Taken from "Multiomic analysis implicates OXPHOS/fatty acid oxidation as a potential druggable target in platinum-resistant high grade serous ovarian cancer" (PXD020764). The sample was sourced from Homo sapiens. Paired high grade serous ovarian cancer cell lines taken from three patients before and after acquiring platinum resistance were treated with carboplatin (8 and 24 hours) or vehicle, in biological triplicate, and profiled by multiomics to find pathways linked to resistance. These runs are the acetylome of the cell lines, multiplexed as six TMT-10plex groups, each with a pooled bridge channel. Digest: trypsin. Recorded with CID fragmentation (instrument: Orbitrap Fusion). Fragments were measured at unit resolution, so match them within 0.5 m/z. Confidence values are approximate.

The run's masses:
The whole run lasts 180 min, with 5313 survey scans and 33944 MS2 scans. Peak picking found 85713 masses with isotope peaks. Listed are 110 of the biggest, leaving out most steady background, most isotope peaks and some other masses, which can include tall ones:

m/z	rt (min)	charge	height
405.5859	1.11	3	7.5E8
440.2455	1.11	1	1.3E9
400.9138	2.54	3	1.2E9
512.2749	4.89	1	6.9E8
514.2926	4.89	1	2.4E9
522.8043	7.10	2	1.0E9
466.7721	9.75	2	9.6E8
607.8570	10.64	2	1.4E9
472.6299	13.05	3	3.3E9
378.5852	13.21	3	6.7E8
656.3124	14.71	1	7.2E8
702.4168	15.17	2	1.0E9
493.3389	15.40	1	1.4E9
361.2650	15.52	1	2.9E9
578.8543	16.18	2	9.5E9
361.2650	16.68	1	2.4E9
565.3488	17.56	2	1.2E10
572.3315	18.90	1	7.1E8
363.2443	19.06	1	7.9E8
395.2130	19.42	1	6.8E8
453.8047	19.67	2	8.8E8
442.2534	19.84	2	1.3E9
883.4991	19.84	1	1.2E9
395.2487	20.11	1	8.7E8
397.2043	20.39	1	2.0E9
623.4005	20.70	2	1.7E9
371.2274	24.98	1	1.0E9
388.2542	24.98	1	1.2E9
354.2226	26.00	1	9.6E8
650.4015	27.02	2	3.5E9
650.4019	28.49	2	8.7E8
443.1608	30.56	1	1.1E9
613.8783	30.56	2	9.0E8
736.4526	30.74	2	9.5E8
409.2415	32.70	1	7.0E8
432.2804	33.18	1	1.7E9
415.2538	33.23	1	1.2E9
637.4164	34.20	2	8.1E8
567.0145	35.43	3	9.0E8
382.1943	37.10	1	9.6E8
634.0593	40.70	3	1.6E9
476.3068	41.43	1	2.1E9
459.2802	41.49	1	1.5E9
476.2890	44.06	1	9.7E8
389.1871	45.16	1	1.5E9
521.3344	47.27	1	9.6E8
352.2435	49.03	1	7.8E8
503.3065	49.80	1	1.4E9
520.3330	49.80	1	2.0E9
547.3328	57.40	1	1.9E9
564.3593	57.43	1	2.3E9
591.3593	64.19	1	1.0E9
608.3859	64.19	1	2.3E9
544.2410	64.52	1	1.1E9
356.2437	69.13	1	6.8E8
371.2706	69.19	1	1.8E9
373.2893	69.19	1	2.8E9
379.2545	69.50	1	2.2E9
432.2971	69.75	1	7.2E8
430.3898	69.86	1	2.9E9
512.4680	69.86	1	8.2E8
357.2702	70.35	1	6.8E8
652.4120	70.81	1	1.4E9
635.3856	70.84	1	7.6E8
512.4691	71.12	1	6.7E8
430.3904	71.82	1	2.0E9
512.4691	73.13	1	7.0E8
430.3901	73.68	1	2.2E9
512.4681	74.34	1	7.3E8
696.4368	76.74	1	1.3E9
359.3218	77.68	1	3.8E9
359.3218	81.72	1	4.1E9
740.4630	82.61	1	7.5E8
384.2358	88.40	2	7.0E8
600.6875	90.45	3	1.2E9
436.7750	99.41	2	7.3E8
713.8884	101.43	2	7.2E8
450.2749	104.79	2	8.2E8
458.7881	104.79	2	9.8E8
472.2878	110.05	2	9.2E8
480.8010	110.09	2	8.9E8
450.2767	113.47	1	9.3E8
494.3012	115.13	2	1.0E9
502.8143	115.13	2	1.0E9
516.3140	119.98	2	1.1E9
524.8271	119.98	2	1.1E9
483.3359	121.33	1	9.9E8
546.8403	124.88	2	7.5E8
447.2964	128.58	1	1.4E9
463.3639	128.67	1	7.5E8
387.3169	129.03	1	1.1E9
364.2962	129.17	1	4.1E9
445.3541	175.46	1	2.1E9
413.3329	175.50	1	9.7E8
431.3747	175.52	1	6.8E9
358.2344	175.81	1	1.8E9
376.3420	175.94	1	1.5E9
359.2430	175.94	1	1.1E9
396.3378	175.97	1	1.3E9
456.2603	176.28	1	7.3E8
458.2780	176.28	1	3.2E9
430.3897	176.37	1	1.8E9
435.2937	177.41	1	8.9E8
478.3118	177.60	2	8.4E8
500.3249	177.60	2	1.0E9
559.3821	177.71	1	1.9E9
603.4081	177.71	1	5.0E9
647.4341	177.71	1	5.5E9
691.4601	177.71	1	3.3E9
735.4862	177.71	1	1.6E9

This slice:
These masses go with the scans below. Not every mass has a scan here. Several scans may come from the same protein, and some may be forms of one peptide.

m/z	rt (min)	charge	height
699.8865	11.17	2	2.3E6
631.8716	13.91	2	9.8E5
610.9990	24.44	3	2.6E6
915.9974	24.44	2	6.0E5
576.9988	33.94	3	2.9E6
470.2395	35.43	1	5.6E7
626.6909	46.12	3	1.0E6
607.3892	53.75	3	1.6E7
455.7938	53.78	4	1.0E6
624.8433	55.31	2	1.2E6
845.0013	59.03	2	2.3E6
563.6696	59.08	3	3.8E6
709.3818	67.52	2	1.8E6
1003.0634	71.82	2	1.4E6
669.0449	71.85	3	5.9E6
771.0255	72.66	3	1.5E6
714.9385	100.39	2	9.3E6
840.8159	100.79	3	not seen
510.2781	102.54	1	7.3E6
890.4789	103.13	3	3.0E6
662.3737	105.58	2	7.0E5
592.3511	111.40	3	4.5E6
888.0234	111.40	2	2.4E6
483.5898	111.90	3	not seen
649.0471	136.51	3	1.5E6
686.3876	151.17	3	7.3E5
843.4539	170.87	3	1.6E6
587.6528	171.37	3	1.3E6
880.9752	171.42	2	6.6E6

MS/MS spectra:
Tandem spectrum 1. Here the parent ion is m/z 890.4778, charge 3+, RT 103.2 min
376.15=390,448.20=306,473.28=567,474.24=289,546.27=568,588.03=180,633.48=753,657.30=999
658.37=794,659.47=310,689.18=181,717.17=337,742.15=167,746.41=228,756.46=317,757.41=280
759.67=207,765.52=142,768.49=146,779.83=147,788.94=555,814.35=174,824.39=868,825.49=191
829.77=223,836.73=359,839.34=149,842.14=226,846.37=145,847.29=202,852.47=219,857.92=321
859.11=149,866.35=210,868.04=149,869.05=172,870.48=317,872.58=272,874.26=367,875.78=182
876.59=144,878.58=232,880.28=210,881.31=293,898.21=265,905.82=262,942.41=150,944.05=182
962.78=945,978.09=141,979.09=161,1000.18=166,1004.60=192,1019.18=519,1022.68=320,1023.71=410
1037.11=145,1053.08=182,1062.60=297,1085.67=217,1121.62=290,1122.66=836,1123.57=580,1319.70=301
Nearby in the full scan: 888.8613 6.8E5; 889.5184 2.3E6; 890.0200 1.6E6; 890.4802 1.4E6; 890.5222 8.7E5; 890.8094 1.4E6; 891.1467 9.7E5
Interpretation: (+229.16)-GIVDQSQQAYQEAFEISK(+42.01)K(+229.16) (0.99)
Protein: 14-3-3 protein zeta/delta (YWHAZ, P63104)
Interpreted peaks:
m/z 376.15: y1
m/z 546.27: y2
m/z 633.48: y3
m/z 746.41: y4
m/z 875.78: y5
m/z 1022.68: y6
m/z 1085.67: b8
m/z 1319.70: b10
m/z 788.94: b12^2
m/z 824.39: b13^2
m/z 898.21: b14^2
m/z 962.78: b15^2
m/z 1019.18: b16^2
m/z 1062.60: b17^2
m/z 1004.60: y6-18

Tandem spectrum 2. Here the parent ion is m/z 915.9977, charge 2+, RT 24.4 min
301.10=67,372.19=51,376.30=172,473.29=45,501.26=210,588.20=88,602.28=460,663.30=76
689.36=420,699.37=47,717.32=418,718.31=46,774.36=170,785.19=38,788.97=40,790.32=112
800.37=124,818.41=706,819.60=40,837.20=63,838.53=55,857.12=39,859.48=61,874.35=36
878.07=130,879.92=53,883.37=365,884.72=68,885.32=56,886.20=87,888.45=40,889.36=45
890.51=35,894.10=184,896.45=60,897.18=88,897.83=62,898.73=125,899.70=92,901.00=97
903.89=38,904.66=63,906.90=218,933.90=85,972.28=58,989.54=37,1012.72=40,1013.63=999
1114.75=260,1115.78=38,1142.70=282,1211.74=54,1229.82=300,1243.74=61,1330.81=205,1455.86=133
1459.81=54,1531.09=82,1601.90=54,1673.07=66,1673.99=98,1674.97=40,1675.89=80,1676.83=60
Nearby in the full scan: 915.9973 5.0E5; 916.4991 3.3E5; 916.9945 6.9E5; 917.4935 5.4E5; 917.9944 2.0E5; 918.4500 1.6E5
Interpretation: (+229.16)-AAESETPGK(+42.01)SPEK(+229.16) (0.99)
Protein: Ribosomal L1 domain-containing protein 1 (RSL1D1, O76021)
Interpreted peaks:
m/z 376.30: y1
m/z 602.28: y3
m/z 689.36: y4
m/z 859.48: y5
m/z 1013.63: y7
m/z 1114.75: y8
m/z 1243.74: y9
m/z 1330.81: y10
m/z 1459.81: y11
m/z 1531.09: y12
m/z 301.10: b1
m/z 372.19: b2
m/z 501.26: b3
m/z 588.20: b4
m/z 717.32: b5
m/z 818.41: b6
m/z 1142.70: b9
m/z 1229.82: b10
m/z 1455.86: b12
m/z 699.37: b5-18
m/z 800.37: b6-18
m/z 1211.74: b10-18
m/z 473.29: a3
m/z 906.90: parent-18^2
m/z 718.31: b5 13C
m/z 819.60: b6 13C
m/z 1115.78: y8 13C

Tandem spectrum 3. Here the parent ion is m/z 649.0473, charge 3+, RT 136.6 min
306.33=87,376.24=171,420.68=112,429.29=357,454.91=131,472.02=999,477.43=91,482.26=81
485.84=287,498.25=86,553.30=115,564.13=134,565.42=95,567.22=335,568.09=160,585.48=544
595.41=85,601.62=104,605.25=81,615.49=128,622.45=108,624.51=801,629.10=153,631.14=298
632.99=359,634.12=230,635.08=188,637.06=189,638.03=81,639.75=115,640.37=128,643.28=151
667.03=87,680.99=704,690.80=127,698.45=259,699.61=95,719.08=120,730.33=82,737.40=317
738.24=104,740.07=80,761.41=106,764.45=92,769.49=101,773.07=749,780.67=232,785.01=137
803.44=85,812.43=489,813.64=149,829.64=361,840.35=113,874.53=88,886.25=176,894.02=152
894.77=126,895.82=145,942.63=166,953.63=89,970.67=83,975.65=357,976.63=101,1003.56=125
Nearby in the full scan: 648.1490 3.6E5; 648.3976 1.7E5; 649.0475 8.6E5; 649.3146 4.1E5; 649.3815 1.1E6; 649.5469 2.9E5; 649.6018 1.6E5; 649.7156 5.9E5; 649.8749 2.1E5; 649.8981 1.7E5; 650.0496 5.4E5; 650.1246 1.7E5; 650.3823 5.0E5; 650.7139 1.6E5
Interpretation: (+229.16)-REPMNIYNLIAIIR (0.99)
Protein: Protein bicaudal D homolog 2 (BICD2, Q8TD16)
Interpreted peaks:
m/z 472.02: y4
m/z 585.48: y5
m/z 698.45: y6
m/z 812.43: y7
m/z 975.65: y8
m/z 780.67: y13^2
m/z 429.29: b5^2
m/z 970.67: b6
m/z 485.84: b6^2
m/z 567.22: b7^2
m/z 624.51: b8^2
m/z 680.99: b9^2
m/z 737.40: b10^2
m/z 773.07: b11^2
m/z 829.64: b12^2
m/z 886.25: b13^2
m/z 498.25: b2-17
m/z 840.35: b5-17
m/z 643.28: parent-18^3
m/z 699.61: y6 13C
m/z 976.63: y8 13C

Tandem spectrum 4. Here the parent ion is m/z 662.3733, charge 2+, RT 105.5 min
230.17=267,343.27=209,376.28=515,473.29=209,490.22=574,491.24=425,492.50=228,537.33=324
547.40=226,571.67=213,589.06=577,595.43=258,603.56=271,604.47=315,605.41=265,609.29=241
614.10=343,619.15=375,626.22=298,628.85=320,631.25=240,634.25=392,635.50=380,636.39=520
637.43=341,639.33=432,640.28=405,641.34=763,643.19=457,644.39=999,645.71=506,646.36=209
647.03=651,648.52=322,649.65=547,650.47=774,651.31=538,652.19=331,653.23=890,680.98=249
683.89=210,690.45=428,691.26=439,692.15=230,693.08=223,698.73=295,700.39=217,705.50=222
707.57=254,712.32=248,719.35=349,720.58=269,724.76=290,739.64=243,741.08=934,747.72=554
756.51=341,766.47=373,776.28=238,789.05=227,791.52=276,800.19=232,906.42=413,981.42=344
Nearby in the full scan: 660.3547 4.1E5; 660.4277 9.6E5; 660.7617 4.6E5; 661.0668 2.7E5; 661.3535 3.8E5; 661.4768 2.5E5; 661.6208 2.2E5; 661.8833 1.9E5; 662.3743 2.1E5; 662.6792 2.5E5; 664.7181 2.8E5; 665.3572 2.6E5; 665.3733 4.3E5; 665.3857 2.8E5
Interpretation: (+229.16)-LFGPYVWGR (0.25)
Protein: Aminopeptidase B (RNPEP, Q9H4A4), if the peptide is right
Interpreted peaks:
m/z 981.42: y8
m/z 343.27: b1
m/z 490.22: b2
m/z 547.40: b3
m/z 644.39: b4
m/z 906.42: b6
m/z 626.22: b4-18
m/z 653.23: parent-18^2

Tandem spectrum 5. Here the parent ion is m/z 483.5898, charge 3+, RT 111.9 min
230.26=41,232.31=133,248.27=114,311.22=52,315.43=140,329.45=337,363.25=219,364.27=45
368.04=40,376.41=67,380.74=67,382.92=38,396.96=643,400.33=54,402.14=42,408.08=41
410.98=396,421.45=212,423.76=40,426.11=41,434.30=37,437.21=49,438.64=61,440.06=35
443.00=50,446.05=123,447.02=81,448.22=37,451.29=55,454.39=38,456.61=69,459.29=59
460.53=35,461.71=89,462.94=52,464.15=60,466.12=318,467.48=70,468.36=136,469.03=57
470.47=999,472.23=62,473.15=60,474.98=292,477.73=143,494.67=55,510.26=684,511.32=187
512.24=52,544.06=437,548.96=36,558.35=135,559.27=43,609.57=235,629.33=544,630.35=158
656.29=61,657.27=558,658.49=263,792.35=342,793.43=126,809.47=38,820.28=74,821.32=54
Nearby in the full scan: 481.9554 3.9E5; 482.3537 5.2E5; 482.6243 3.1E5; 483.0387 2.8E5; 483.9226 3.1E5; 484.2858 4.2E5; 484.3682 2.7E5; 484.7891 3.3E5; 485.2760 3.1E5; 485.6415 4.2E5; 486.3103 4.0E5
Interpretation: (+229.16)-SGLAAYFFMGR (0.99)
Protein: CKLF-like MARVEL transmembrane domain-containing protein 6 (CMTM6, Q9NX76)
Interpreted peaks:
m/z 232.31: y2
m/z 363.25: y3
m/z 510.26: y4
m/z 657.27: y5
m/z 329.45: y5^2
m/z 820.28: y6
m/z 410.98: y6^2
m/z 446.05: y7^2
m/z 558.35: b4
m/z 629.33: b5
m/z 315.43: b5^2
m/z 792.35: b6
m/z 396.96: b6^2
m/z 470.47: b7^2
m/z 544.06: b8^2
m/z 609.57: b9^2
m/z 459.29: a3
m/z 477.73: parent-18^3
m/z 364.27: y3 13C
m/z 511.32: y4 13C
m/z 559.27: b4 13C
m/z 630.35: b5 13C
m/z 793.43: b6 13C

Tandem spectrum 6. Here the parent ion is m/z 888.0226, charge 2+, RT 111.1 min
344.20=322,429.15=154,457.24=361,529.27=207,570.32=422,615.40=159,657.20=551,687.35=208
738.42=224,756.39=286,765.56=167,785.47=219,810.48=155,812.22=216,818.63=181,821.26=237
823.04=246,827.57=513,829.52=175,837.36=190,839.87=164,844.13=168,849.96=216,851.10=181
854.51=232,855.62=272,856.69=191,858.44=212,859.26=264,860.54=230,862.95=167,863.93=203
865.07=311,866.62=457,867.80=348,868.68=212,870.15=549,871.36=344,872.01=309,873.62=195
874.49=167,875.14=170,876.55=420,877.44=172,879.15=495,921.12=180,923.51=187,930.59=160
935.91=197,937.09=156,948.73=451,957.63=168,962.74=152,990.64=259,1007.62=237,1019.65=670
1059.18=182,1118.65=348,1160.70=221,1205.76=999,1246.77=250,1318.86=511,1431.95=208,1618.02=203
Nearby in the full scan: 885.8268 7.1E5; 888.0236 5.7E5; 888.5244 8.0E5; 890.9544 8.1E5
Interpretation: (+229.16)-NLLSVAYK(+42.01)NVVGAR (0.99)
Protein: 14-3-3 protein zeta/delta (YWHAZ, P63104) (or a close relative)
Interpreted peaks:
m/z 615.40: y6
m/z 785.47: y7
m/z 948.73: y8
m/z 1019.65: y9
m/z 1118.65: y10
m/z 1205.76: y11
m/z 1318.86: y12
m/z 1431.95: y13
m/z 344.20: b1
m/z 457.24: b2
m/z 570.32: b3
m/z 657.20: b4
m/z 756.39: b5
m/z 827.57: b6
m/z 990.64: b7
m/z 1160.70: b8
m/z 765.56: b12^2
m/z 738.42: b5-18
m/z 810.48: b6-17
m/z 429.15: a2
m/z 1246.77: a9
m/z 879.15: parent-18^2

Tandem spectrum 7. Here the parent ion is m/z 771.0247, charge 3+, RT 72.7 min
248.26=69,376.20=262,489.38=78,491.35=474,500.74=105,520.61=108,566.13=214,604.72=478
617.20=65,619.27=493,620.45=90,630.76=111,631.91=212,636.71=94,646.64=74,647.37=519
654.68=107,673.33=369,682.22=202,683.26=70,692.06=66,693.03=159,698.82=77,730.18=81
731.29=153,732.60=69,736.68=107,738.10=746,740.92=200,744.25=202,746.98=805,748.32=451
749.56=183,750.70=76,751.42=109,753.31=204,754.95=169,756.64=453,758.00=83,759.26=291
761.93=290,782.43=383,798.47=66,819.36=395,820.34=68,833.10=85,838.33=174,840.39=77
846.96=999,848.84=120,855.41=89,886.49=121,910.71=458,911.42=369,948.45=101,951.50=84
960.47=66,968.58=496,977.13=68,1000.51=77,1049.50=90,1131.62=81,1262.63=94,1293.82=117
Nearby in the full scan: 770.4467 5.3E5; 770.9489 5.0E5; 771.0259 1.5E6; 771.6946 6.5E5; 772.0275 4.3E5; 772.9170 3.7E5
Interpretation: (+229.16)-HYYFC(+57.02)MMTEAEQDK(+229.16) (0.99)
Protein: Protein Niban 2 (NIBAN2, Q96TA1)
Interpreted peaks:
m/z 376.20: y1
m/z 491.35: y2
m/z 619.27: y3
m/z 748.32: y4
m/z 819.36: y5
m/z 948.45: y6
m/z 1049.50: y7
m/z 736.68: y10^2
m/z 840.39: b4
m/z 1000.51: b5
m/z 500.74: b5^2
m/z 566.13: b6^2
m/z 631.91: b7^2
m/z 682.22: b8^2
m/z 746.98: b9^2
m/z 782.43: b10^2
m/z 846.96: b11^2
m/z 910.71: b12^2
m/z 968.58: b13^2
m/z 731.29: y4-17
m/z 647.37: y9-18^2
m/z 673.33: b8-18^2
m/z 620.45: y3 13C
m/z 820.34: y5 13C

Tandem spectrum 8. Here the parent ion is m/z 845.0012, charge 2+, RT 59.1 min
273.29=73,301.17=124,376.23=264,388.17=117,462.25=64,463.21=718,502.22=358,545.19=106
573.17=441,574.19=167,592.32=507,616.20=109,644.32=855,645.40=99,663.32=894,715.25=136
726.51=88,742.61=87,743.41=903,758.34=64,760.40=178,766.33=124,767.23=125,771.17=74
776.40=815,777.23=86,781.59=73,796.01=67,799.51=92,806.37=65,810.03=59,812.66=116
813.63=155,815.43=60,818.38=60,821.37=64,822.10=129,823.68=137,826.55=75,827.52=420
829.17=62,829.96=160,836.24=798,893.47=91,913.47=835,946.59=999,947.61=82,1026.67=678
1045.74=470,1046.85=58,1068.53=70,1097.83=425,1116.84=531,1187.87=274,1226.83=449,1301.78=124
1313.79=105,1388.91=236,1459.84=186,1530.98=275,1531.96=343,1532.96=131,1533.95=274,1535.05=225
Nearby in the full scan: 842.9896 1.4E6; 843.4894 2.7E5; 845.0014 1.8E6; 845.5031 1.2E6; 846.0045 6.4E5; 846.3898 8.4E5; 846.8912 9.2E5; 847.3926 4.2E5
Interpretation: (+229.16)-ASNAAVK(+42.01)LAESK(+229.16) (0.99)
Protein: Protein SCAF11 (SCAF11, Q99590)
Interpreted peaks:
m/z 376.23: y1
m/z 463.21: y2
m/z 592.32: y3
m/z 663.32: y4
m/z 776.40: y5
m/z 946.59: y6
m/z 1045.74: y7
m/z 1116.84: y8
m/z 1187.87: y9
m/z 1301.78: y10
m/z 1388.91: y11
m/z 301.17: b1
m/z 388.17: b2
m/z 502.22: b3
m/z 573.17: b4
m/z 644.32: b5
m/z 743.41: b6
m/z 913.47: b7
m/z 1026.67: b8
m/z 1097.83: b9
m/z 1226.83: b10
m/z 1313.79: b11
m/z 758.34: y5-18
m/z 726.51: b6-17
m/z 273.29: a1
m/z 545.19: a4
m/z 616.20: a5
m/z 836.24: parent-18^2
m/z 574.19: b4 13C
m/z 645.40: b5 13C
m/z 777.23: y5 13C
m/z 947.61: y6 13C
m/z 1046.85: y7 13C

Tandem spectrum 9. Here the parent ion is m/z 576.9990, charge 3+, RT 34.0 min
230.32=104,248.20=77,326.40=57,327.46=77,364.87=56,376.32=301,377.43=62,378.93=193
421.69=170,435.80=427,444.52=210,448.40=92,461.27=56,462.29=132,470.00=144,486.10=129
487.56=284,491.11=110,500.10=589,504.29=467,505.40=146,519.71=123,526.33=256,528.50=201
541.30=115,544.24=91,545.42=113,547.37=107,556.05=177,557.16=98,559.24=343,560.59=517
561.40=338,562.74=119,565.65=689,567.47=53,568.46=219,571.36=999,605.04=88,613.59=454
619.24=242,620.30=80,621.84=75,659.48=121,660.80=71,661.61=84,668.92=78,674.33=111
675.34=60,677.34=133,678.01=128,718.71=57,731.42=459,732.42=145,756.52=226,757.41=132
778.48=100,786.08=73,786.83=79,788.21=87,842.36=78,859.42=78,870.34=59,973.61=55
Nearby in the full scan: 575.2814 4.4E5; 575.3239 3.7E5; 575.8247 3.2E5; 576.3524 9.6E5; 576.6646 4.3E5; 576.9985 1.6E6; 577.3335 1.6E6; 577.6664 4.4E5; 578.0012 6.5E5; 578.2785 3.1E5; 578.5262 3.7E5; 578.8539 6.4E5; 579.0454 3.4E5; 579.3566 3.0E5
Interpretation: (+229.16)-EFLHNQGK(+42.01)QK(+229.16) (0.99)
Protein: Aminopeptidase B (RNPEP, Q9H4A4)
Interpreted peaks:
m/z 376.32: y1
m/z 504.29: y2
m/z 674.33: y3
m/z 731.42: y4
m/z 859.42: y5
m/z 973.61: y6
m/z 487.56: y6^2
m/z 556.05: y7^2
m/z 619.24: b3
m/z 756.52: b4
m/z 378.93: b4^2
m/z 870.34: b5
m/z 435.80: b5^2
m/z 500.10: b6^2
m/z 528.50: b7^2
m/z 613.59: b8^2
m/z 677.34: b9^2
m/z 571.36: parent-18^3
m/z 377.43: y1 13C
m/z 505.40: y2 13C
m/z 620.30: b3 13C
m/z 675.34: y3 13C
m/z 732.42: y4 13C
m/z 757.41: b4 13C

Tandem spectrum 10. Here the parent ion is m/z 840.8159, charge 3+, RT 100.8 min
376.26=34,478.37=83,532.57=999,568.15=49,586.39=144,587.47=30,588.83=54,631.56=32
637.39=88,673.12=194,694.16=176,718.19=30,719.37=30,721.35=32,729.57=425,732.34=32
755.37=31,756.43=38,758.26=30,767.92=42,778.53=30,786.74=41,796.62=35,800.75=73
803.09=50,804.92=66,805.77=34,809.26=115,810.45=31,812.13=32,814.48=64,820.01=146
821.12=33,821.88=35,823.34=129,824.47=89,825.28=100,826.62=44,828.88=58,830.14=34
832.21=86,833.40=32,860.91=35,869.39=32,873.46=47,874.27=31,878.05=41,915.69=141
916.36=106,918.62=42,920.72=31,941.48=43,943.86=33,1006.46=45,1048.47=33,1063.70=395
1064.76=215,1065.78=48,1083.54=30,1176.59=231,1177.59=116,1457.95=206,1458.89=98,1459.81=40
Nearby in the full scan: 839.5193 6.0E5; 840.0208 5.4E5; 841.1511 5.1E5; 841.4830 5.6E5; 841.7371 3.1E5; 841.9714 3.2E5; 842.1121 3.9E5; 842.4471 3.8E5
Interpretation: (+229.16)-SSIAGSEDAEPLAPPIK(+42.01)PIK(+229.16) (0.99)
Protein: Histone-lysine N-methyltransferase 2A (KMT2A, Q03164)
Interpreted peaks:
m/z 586.39: y3
m/z 756.43: y4
m/z 1063.70: y7
m/z 532.57: y7^2
m/z 673.12: y10^2
m/z 732.34: b6
m/z 1176.59: b10
m/z 588.83: b10^2
m/z 637.39: b11^2
m/z 694.16: b12^2
m/z 1457.95: b13
m/z 729.57: b13^2
m/z 826.62: b15^2
m/z 587.47: y3 13C
m/z 1064.76: y7 13C
m/z 1177.59: b10 13C
m/z 1458.89: b13 13C

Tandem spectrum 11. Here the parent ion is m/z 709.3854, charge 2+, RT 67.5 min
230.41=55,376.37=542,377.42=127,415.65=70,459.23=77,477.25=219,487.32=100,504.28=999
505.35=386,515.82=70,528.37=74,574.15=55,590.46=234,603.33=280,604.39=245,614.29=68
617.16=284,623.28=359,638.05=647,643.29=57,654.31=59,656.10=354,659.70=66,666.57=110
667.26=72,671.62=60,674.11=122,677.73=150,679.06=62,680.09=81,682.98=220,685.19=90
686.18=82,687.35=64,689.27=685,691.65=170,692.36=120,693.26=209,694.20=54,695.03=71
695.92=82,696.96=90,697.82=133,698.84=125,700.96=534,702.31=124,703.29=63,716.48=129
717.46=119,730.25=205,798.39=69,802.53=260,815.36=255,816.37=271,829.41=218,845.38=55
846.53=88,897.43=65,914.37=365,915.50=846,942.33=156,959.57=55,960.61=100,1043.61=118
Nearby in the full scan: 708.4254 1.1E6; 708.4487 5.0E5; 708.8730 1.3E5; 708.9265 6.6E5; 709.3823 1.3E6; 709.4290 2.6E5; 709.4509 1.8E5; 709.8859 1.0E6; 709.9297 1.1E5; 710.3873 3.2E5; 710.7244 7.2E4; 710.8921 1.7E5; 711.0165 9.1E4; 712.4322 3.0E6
Interpretation: (+42.01)-MDK(+42.01)NELVQK(+229.16) (0.99)
Protein: 14-3-3 protein zeta/delta (YWHAZ, P63104)
Interpreted peaks:
m/z 376.37: y1
m/z 504.28: y2
m/z 603.33: y3
m/z 716.48: y4
m/z 845.38: y5
m/z 959.57: y6
m/z 623.28: y8^2
m/z 459.23: b3
m/z 702.31: b5
m/z 815.36: b6
m/z 914.37: b7
m/z 487.32: y2-17
m/z 685.19: b5-17
m/z 798.39: b6-17
m/z 897.43: b7-17
m/z 377.42: y1 13C
m/z 505.35: y2 13C
m/z 703.29: b5 13C

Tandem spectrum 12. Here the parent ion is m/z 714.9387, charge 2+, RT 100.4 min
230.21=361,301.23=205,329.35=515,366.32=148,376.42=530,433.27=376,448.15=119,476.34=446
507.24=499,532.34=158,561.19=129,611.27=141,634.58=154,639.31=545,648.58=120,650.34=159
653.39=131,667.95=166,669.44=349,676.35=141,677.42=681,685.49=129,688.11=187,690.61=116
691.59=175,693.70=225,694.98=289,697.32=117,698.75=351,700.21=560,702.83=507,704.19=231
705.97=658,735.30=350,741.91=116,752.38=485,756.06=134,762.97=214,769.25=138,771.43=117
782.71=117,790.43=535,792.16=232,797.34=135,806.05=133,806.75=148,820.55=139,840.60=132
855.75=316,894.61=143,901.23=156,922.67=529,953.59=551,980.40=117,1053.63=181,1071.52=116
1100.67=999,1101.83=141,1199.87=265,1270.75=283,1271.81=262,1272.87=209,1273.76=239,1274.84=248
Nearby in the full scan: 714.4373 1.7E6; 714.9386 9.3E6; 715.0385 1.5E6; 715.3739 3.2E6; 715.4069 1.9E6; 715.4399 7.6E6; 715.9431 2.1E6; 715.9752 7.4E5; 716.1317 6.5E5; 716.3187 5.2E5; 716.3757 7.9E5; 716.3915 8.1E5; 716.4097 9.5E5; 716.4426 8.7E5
Interpretation: (+229.16)-VFYLK(+42.01)MK(+229.16) (0.99)
Protein: 14-3-3 protein zeta/delta (YWHAZ, P63104) (or a close relative)
Interpreted peaks:
m/z 376.42: y1
m/z 507.24: y2
m/z 677.42: y3
m/z 790.43: y4
m/z 953.59: y5
m/z 1100.67: y6
m/z 329.35: b1
m/z 476.34: b2
m/z 639.31: b3
m/z 752.38: b4
m/z 922.67: b5
m/z 1053.63: b6
m/z 301.23: a1
m/z 448.15: a2
m/z 611.27: a3
m/z 705.97: parent-18^2
m/z 1101.83: y6 13C

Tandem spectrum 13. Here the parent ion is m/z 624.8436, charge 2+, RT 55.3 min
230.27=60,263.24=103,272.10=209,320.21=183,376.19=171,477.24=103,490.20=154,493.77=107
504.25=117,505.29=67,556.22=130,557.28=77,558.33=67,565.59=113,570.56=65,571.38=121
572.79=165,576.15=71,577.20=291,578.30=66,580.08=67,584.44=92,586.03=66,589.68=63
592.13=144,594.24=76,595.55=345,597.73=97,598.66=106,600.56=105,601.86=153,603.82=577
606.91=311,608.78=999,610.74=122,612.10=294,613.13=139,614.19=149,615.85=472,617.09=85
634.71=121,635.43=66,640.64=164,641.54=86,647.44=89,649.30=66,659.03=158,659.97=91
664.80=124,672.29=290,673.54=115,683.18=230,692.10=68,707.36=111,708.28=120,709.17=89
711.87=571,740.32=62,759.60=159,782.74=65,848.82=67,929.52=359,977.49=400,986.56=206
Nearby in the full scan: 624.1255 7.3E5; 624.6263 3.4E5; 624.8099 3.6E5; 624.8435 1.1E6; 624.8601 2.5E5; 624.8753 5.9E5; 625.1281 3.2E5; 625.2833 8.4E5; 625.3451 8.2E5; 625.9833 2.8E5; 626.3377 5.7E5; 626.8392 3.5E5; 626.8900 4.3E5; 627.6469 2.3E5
Interpretation: unassigned

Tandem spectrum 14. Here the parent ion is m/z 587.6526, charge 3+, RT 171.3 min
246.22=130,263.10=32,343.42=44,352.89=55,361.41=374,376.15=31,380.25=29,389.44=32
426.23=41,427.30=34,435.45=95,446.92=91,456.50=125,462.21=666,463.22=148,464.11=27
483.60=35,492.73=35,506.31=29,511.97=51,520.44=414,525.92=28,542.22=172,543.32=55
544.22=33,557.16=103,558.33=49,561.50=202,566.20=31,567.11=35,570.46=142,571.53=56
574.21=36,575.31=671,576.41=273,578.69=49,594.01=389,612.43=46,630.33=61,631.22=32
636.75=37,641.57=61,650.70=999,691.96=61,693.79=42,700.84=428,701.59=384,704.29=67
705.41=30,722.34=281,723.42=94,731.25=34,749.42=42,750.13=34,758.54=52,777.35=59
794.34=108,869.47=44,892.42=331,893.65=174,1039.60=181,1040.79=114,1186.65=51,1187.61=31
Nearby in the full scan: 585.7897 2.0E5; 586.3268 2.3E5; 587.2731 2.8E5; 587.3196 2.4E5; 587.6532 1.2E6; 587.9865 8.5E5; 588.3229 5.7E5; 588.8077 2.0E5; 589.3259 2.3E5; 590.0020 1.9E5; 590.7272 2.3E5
Interpretation: (+229.16)-LLSSFDFFLTDAR (0.99)
Protein: Ribosomal L1 domain-containing protein 1 (RSL1D1, O76021)
Interpreted peaks:
m/z 246.22: y2
m/z 462.21: y4
m/z 575.31: y5
m/z 722.34: y6
m/z 869.47: y7
m/z 435.45: y7^2
m/z 492.73: y8^2
m/z 566.20: y9^2
m/z 456.50: b2
m/z 630.33: b4
m/z 777.35: b5
m/z 892.42: b6
m/z 446.92: b6^2
m/z 1039.60: b7
m/z 520.44: b7^2
m/z 1186.65: b8
m/z 594.01: b8^2
m/z 650.70: b9^2
m/z 700.84: b10^2
m/z 758.54: b11^2
m/z 794.34: b12^2
m/z 612.43: b4-18
m/z 361.41: y3 or y6^2
m/z 557.16: y9-18^2 or y5-18
m/z 463.22: y4 13C
m/z 576.41: y5 13C
m/z 631.22: b4 13C
m/z 723.42: y6 13C
m/z 1040.79: b7 13C
m/z 1187.61: b8 13C

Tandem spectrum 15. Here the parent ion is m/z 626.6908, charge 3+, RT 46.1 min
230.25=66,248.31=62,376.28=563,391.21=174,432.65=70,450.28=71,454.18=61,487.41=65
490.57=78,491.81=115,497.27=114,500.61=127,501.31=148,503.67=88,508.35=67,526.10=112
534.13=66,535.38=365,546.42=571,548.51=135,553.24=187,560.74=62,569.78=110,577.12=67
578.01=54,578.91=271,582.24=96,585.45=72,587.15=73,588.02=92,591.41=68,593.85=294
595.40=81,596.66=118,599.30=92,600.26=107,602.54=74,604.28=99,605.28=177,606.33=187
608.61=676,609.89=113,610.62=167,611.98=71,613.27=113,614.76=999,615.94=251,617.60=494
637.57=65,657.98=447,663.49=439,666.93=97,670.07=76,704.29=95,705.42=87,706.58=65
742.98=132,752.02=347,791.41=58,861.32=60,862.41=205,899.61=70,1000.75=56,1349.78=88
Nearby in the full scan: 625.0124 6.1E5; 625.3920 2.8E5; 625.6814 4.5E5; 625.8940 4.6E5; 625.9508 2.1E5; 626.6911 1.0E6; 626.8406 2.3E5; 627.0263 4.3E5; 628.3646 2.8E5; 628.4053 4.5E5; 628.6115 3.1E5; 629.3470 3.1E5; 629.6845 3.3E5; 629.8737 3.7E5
Interpretation: (+229.16)-VVGEDVATSSSAK(+42.01)K(+229.16) (0.99)
Protein: Histone-lysine N-methyltransferase 2A (KMT2A, Q03164)
Interpreted peaks:
m/z 376.28: y1
m/z 546.42: y2
m/z 617.60: y3
m/z 791.41: y5
m/z 490.57: y7^2
m/z 526.10: y8^2
m/z 614.76: b4
m/z 899.61: b7
m/z 450.28: b7^2
m/z 1000.75: b8
m/z 588.02: b10^2
m/z 666.93: b12^2
m/z 752.02: b13^2
m/z 491.81: b8-18^2
m/z 535.38: b9-18^2
m/z 578.91: b10-18^2
m/z 657.98: b12-18^2
m/z 742.98: b13-18^2
m/z 615.94: b4 13C

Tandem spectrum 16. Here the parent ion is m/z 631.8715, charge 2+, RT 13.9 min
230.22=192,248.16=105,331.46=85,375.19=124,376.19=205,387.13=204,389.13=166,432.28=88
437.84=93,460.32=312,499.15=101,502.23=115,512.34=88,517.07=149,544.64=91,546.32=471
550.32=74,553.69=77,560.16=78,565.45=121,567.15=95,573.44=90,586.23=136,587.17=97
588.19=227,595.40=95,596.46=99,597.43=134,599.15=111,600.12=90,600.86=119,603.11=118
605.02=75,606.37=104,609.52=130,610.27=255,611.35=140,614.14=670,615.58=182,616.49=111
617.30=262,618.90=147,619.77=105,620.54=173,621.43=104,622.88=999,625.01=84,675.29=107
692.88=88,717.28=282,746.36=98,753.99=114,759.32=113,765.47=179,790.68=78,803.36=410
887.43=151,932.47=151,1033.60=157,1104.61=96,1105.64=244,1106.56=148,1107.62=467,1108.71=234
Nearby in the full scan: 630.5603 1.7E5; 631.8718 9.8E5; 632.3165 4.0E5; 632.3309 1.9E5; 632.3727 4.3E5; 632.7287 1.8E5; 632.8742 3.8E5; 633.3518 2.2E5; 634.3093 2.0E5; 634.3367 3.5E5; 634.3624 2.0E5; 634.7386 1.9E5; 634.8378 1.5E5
Interpretation: (+229.16)-TEGAEK(+42.01)K(+229.16) (0.99)
Protein: 14-3-3 protein zeta/delta (YWHAZ, P63104)
Interpreted peaks:
m/z 376.19: y1
m/z 546.32: y2
m/z 675.29: y3
m/z 746.36: y4
m/z 803.36: y5
m/z 932.47: y6
m/z 460.32: b2
m/z 517.07: b3
m/z 588.19: b4
m/z 717.28: b5
m/z 887.43: b6
m/z 499.15: b3-18
m/z 432.28: a2
m/z 560.16: a4
m/z 622.88: parent-18^2

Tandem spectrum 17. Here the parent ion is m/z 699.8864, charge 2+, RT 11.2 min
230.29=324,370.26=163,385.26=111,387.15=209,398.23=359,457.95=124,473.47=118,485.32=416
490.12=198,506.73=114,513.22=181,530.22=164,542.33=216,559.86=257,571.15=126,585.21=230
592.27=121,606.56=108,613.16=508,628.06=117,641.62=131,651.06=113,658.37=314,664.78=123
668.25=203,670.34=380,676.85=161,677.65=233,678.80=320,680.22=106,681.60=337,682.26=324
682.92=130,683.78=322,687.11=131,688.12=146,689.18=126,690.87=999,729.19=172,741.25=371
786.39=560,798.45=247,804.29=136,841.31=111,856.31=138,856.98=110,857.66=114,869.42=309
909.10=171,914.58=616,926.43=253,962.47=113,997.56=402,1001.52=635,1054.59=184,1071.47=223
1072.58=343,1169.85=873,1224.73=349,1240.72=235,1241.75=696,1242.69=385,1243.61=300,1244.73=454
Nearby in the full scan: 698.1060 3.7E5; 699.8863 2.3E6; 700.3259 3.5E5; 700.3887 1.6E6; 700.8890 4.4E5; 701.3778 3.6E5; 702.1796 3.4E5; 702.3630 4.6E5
Interpretation: (+229.16)-PASGAGAGAGAGK(+42.01)R (0.99)
Protein: U3 small nucleolar RNA-interacting protein 2 (RRP9, O43818)
Interpreted peaks:
m/z 530.22: y5
m/z 658.37: y7
m/z 786.39: y9
m/z 914.58: y11
m/z 457.95: y11^2
m/z 1001.52: y12
m/z 1072.58: y13
m/z 398.23: b2
m/z 485.32: b3
m/z 542.33: b4
m/z 670.34: b6
m/z 798.45: b8
m/z 869.42: b9
m/z 926.43: b10
m/z 997.56: b11
m/z 1054.59: b12
m/z 1224.73: b13
m/z 385.26: y3-17
m/z 513.22: y5-17
m/z 370.26: a2
m/z 690.87: parent-18^2

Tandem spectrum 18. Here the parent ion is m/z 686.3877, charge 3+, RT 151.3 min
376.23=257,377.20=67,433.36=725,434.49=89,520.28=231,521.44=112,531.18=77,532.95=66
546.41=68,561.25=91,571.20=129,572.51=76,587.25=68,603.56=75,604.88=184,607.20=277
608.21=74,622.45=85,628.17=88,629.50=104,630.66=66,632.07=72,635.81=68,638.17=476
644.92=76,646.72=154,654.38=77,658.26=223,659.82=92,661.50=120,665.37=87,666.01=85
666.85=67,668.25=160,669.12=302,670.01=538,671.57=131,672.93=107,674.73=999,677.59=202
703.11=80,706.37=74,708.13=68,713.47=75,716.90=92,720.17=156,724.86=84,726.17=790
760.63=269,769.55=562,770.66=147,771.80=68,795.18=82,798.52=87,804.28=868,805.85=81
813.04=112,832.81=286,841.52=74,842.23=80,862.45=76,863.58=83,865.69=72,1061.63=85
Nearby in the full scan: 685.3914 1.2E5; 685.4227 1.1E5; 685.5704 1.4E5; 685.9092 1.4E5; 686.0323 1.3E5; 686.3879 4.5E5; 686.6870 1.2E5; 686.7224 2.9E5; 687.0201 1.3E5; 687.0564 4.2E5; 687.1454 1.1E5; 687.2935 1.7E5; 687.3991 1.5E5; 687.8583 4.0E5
Interpretation: (+229.16)-VWISFAQFELSSGK(+229.16) (0.99)
Protein: Crooked neck-like protein 1 (CRNKL1, Q9BZJ0)
Interpreted peaks:
m/z 376.23: y1
m/z 433.36: y2
m/z 520.28: y3
m/z 607.20: y4
m/z 628.17: b3
m/z 862.45: b5
m/z 1061.63: b7
m/z 531.18: b7^2
m/z 604.88: b8^2
m/z 669.12: b9^2
m/z 726.17: b10^2
m/z 769.55: b11^2
m/z 813.04: b12^2
m/z 841.52: b13^2
m/z 716.90: b10-18^2
m/z 804.28: b12-18^2
m/z 377.20: y1 13C
m/z 434.49: y2 13C
m/z 608.21: y4 13C

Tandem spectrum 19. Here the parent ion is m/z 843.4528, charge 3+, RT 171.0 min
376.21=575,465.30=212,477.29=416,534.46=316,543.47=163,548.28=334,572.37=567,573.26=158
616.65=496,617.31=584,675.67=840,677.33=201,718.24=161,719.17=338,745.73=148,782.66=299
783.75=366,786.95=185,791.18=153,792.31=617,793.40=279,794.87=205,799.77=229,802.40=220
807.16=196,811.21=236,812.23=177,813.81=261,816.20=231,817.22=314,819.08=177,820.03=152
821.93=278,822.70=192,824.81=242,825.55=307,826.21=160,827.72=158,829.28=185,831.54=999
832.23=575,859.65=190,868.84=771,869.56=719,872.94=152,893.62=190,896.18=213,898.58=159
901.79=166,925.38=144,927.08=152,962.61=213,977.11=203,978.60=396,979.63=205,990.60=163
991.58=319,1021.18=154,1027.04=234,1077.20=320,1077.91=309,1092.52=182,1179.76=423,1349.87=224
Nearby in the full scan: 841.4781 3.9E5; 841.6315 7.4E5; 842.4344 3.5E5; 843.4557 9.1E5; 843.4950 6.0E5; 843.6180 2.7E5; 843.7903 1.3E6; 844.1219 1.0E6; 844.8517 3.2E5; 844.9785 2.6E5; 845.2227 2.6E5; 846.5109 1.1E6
Interpretation: (+229.16)-SAALPIFSSFVSNWDEATK(+229.16) (0.99)
Protein: Ribosomal L1 domain-containing protein 1 (RSL1D1, O76021)
Interpreted peaks:
m/z 376.21: y1
m/z 477.29: y2
m/z 548.28: y3
m/z 677.33: y4
m/z 792.31: y5
m/z 978.60: y6
m/z 1092.52: y7
m/z 1179.76: y8
m/z 572.37: b4
m/z 782.66: b6
m/z 1349.87: b11
m/z 675.67: b11^2
m/z 719.17: b12^2
m/z 868.84: b14^2
m/z 1077.20: b18^2
m/z 543.47: b9-18^2
m/z 573.26: b4 13C
m/z 793.40: y5 13C
m/z 979.63: y6 13C

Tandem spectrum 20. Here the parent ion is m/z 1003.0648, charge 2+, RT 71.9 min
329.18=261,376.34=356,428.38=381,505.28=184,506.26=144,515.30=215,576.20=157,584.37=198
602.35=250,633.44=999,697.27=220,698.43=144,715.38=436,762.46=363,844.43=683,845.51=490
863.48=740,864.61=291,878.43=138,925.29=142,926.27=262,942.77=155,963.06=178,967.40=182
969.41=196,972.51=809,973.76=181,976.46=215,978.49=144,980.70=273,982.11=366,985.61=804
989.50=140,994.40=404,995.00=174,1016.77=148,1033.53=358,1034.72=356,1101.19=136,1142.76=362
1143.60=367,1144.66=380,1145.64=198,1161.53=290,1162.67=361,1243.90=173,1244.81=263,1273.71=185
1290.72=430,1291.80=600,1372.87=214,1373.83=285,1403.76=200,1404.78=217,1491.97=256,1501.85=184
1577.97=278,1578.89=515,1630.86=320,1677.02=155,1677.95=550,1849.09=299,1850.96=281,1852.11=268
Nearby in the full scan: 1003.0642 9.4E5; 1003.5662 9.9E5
Interpretation: (+229.16)-VVSSIEQK(+42.01)TEGAEK(+229.16) (0.99)
Protein: 14-3-3 protein zeta/delta (YWHAZ, P63104)
Interpreted peaks:
m/z 376.34: y1
m/z 505.28: y2
m/z 633.44: y4
m/z 762.46: y5
m/z 863.48: y6
m/z 1033.53: y7
m/z 1161.53: y8
m/z 1290.72: y9
m/z 1403.76: y10
m/z 1577.97: y12
m/z 1677.02: y13
m/z 329.18: b1
m/z 428.38: b2
m/z 515.30: b3
m/z 602.35: b4
m/z 844.43: b6
m/z 972.51: b7
m/z 1142.76: b8
m/z 1372.87: b10
m/z 1144.66: y8-17
m/z 1273.71: y9-17
m/z 584.37: b4-18
m/z 715.38: b5 or b11^2
m/z 994.40: parent-18^2
m/z 864.61: y6 13C
m/z 1145.64: y8-17 13C
m/z 1404.78: y10 13C

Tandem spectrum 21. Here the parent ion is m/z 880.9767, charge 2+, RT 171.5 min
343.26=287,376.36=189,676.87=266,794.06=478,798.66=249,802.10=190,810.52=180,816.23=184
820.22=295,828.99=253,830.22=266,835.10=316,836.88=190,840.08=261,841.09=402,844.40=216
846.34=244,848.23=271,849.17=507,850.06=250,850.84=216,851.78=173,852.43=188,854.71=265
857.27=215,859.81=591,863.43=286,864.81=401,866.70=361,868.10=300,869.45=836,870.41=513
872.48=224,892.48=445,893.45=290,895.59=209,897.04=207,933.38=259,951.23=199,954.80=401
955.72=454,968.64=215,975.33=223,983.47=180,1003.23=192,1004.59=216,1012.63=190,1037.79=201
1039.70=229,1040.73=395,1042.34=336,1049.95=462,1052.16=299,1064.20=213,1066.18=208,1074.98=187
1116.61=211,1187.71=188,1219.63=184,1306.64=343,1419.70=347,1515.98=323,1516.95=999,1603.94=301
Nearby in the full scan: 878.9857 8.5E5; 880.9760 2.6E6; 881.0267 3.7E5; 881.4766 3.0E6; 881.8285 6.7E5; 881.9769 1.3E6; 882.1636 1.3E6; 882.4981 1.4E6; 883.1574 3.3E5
Same neutral mass as scan 14, at another charge and at about the same time. The peaks in common include that scan's b6, b7 and y7.
Interpretation: (+229.16)-LLSSFDFFLTDAR (0.90)
Protein: Ribosomal L1 domain-containing protein 1 (RSL1D1, O76021)
Interpreted peaks:
m/z 869.45: y7
m/z 343.26: b1
m/z 892.48: b6
m/z 1039.70: b7
m/z 1515.98: b11
m/z 852.43: y7-17
m/z 870.41: y7 13C
m/z 893.45: b6 13C

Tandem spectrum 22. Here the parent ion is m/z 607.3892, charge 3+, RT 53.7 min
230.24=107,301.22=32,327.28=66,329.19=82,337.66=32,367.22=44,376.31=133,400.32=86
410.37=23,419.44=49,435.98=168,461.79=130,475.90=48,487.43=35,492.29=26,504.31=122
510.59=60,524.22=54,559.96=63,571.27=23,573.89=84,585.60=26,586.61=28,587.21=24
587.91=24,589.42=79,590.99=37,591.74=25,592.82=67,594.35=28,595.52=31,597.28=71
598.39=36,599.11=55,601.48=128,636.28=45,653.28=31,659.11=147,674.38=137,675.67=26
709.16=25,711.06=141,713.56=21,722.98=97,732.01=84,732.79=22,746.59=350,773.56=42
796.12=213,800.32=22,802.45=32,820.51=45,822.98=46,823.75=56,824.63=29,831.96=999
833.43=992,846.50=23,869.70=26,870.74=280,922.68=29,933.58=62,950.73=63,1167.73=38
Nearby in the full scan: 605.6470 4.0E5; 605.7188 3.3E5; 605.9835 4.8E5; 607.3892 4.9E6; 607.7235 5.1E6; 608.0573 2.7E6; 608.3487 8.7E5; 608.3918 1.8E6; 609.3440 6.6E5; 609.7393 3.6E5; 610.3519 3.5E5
Interpretation: (+229.16)-VAPRPSIPVK(+42.01)QK(+229.16) (0.99)
Protein: Histone-lysine N-methyltransferase 2A (KMT2A, Q03164)
Interpreted peaks:
m/z 376.31: y1
m/z 504.31: y2
m/z 674.38: y3
m/z 773.56: y4
m/z 870.74: y5
m/z 435.98: y5^2
m/z 1167.73: y8
m/z 711.06: y10^2
m/z 746.59: y11^2
m/z 329.19: b1
m/z 400.32: b2
m/z 419.44: b6^2
m/z 950.73: b7
m/z 475.90: b7^2
m/z 573.89: b9^2
m/z 659.11: b10^2
m/z 722.98: b11^2
m/z 301.22: a1
m/z 601.48: parent-18^3

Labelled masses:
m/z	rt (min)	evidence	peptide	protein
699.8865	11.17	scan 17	(+229.16)-PASGAGAGAGAGK(+42.01)R	RRP9
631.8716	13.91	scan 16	(+229.16)-TEGAEK(+42.01)K(+229.16)	YWHAZ
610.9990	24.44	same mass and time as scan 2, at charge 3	(+229.16)-AAESETPGK(+42.01)SPEK(+229.16)	RSL1D1
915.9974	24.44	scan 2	(+229.16)-AAESETPGK(+42.01)SPEK(+229.16)	RSL1D1
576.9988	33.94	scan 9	(+229.16)-EFLHNQGK(+42.01)QK(+229.16)	RNPEP
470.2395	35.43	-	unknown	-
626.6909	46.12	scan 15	(+229.16)-VVGEDVATSSSAK(+42.01)K(+229.16)	KMT2A
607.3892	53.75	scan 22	(+229.16)-VAPRPSIPVK(+42.01)QK(+229.16)	KMT2A
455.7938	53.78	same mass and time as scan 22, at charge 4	(+229.16)-VAPRPSIPVK(+42.01)QK(+229.16)	KMT2A
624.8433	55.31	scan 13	unknown	-
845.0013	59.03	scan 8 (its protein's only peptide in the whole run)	(+229.16)-ASNAAVK(+42.01)LAESK(+229.16)	SCAF11 (rests on one peptide)
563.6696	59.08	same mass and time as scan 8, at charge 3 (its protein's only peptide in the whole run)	(+229.16)-ASNAAVK(+42.01)LAESK(+229.16)	SCAF11 (rests on one peptide)
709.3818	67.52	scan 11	(+42.01)-MDK(+42.01)NELVQK(+229.16)	YWHAZ
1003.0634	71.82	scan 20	(+229.16)-VVSSIEQK(+42.01)TEGAEK(+229.16)	YWHAZ
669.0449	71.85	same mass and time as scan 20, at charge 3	(+229.16)-VVSSIEQK(+42.01)TEGAEK(+229.16)	YWHAZ
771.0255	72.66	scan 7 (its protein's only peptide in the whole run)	(+229.16)-HYYFC(+57.02)MMTEAEQDK(+229.16)	NIBAN2 (rests on one peptide)
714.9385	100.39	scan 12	(+229.16)-VFYLK(+42.01)MK(+229.16)	YWHAZ (or a close relative)
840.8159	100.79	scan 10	(+229.16)-SSIAGSEDAEPLAPPIK(+42.01)PIK(+229.16)	KMT2A
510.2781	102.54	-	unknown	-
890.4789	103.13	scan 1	(+229.16)-GIVDQSQQAYQEAFEISK(+42.01)K(+229.16)	YWHAZ
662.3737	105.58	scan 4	(+229.16)-LFGPYVWGR (only a guess)	RNPEP, if the peptide is right
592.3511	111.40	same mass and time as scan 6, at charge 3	(+229.16)-NLLSVAYK(+42.01)NVVGAR	YWHAZ (or a close relative)
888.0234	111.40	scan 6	(+229.16)-NLLSVAYK(+42.01)NVVGAR	YWHAZ (or a close relative)
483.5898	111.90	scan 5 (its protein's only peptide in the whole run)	(+229.16)-SGLAAYFFMGR	CMTM6 (rests on one peptide)
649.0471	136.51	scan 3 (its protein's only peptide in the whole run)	(+229.16)-REPMNIYNLIAIIR	BICD2 (rests on one peptide)
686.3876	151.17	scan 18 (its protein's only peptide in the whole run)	(+229.16)-VWISFAQFELSSGK(+229.16)	CRNKL1 (rests on one peptide)
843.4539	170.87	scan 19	(+229.16)-SAALPIFSSFVSNWDEATK(+229.16)	RSL1D1
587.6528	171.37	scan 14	(+229.16)-LLSSFDFFLTDAR	RSL1D1
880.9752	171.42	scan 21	(+229.16)-LLSSFDFFLTDAR	RSL1D1

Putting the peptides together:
- Scans 1, 6, 11, 12, 16 and 20: 6 peptides of 14-3-3 protein zeta/delta (YWHAZ, P63104). These scans cover residues 1-9, 42-55, 61-75, 116-122 and 140-158 of its 245 residues. 2 of the peptides could also come from a close relative.
- Scans 2, 14, 19 and 21: 3 peptides of Ribosomal L1 domain-containing protein 1 (RSL1D1, O76021). These scans cover residues 148-160, 258-276 and 418-430 of its 490 residues.
- Scans 10, 15 and 22: 3 peptides of Histone-lysine N-methyltransferase 2A (KMT2A, Q03164). These scans cover residues 916-929, 1114-1133 and 1347-1358 of its 3969 residues.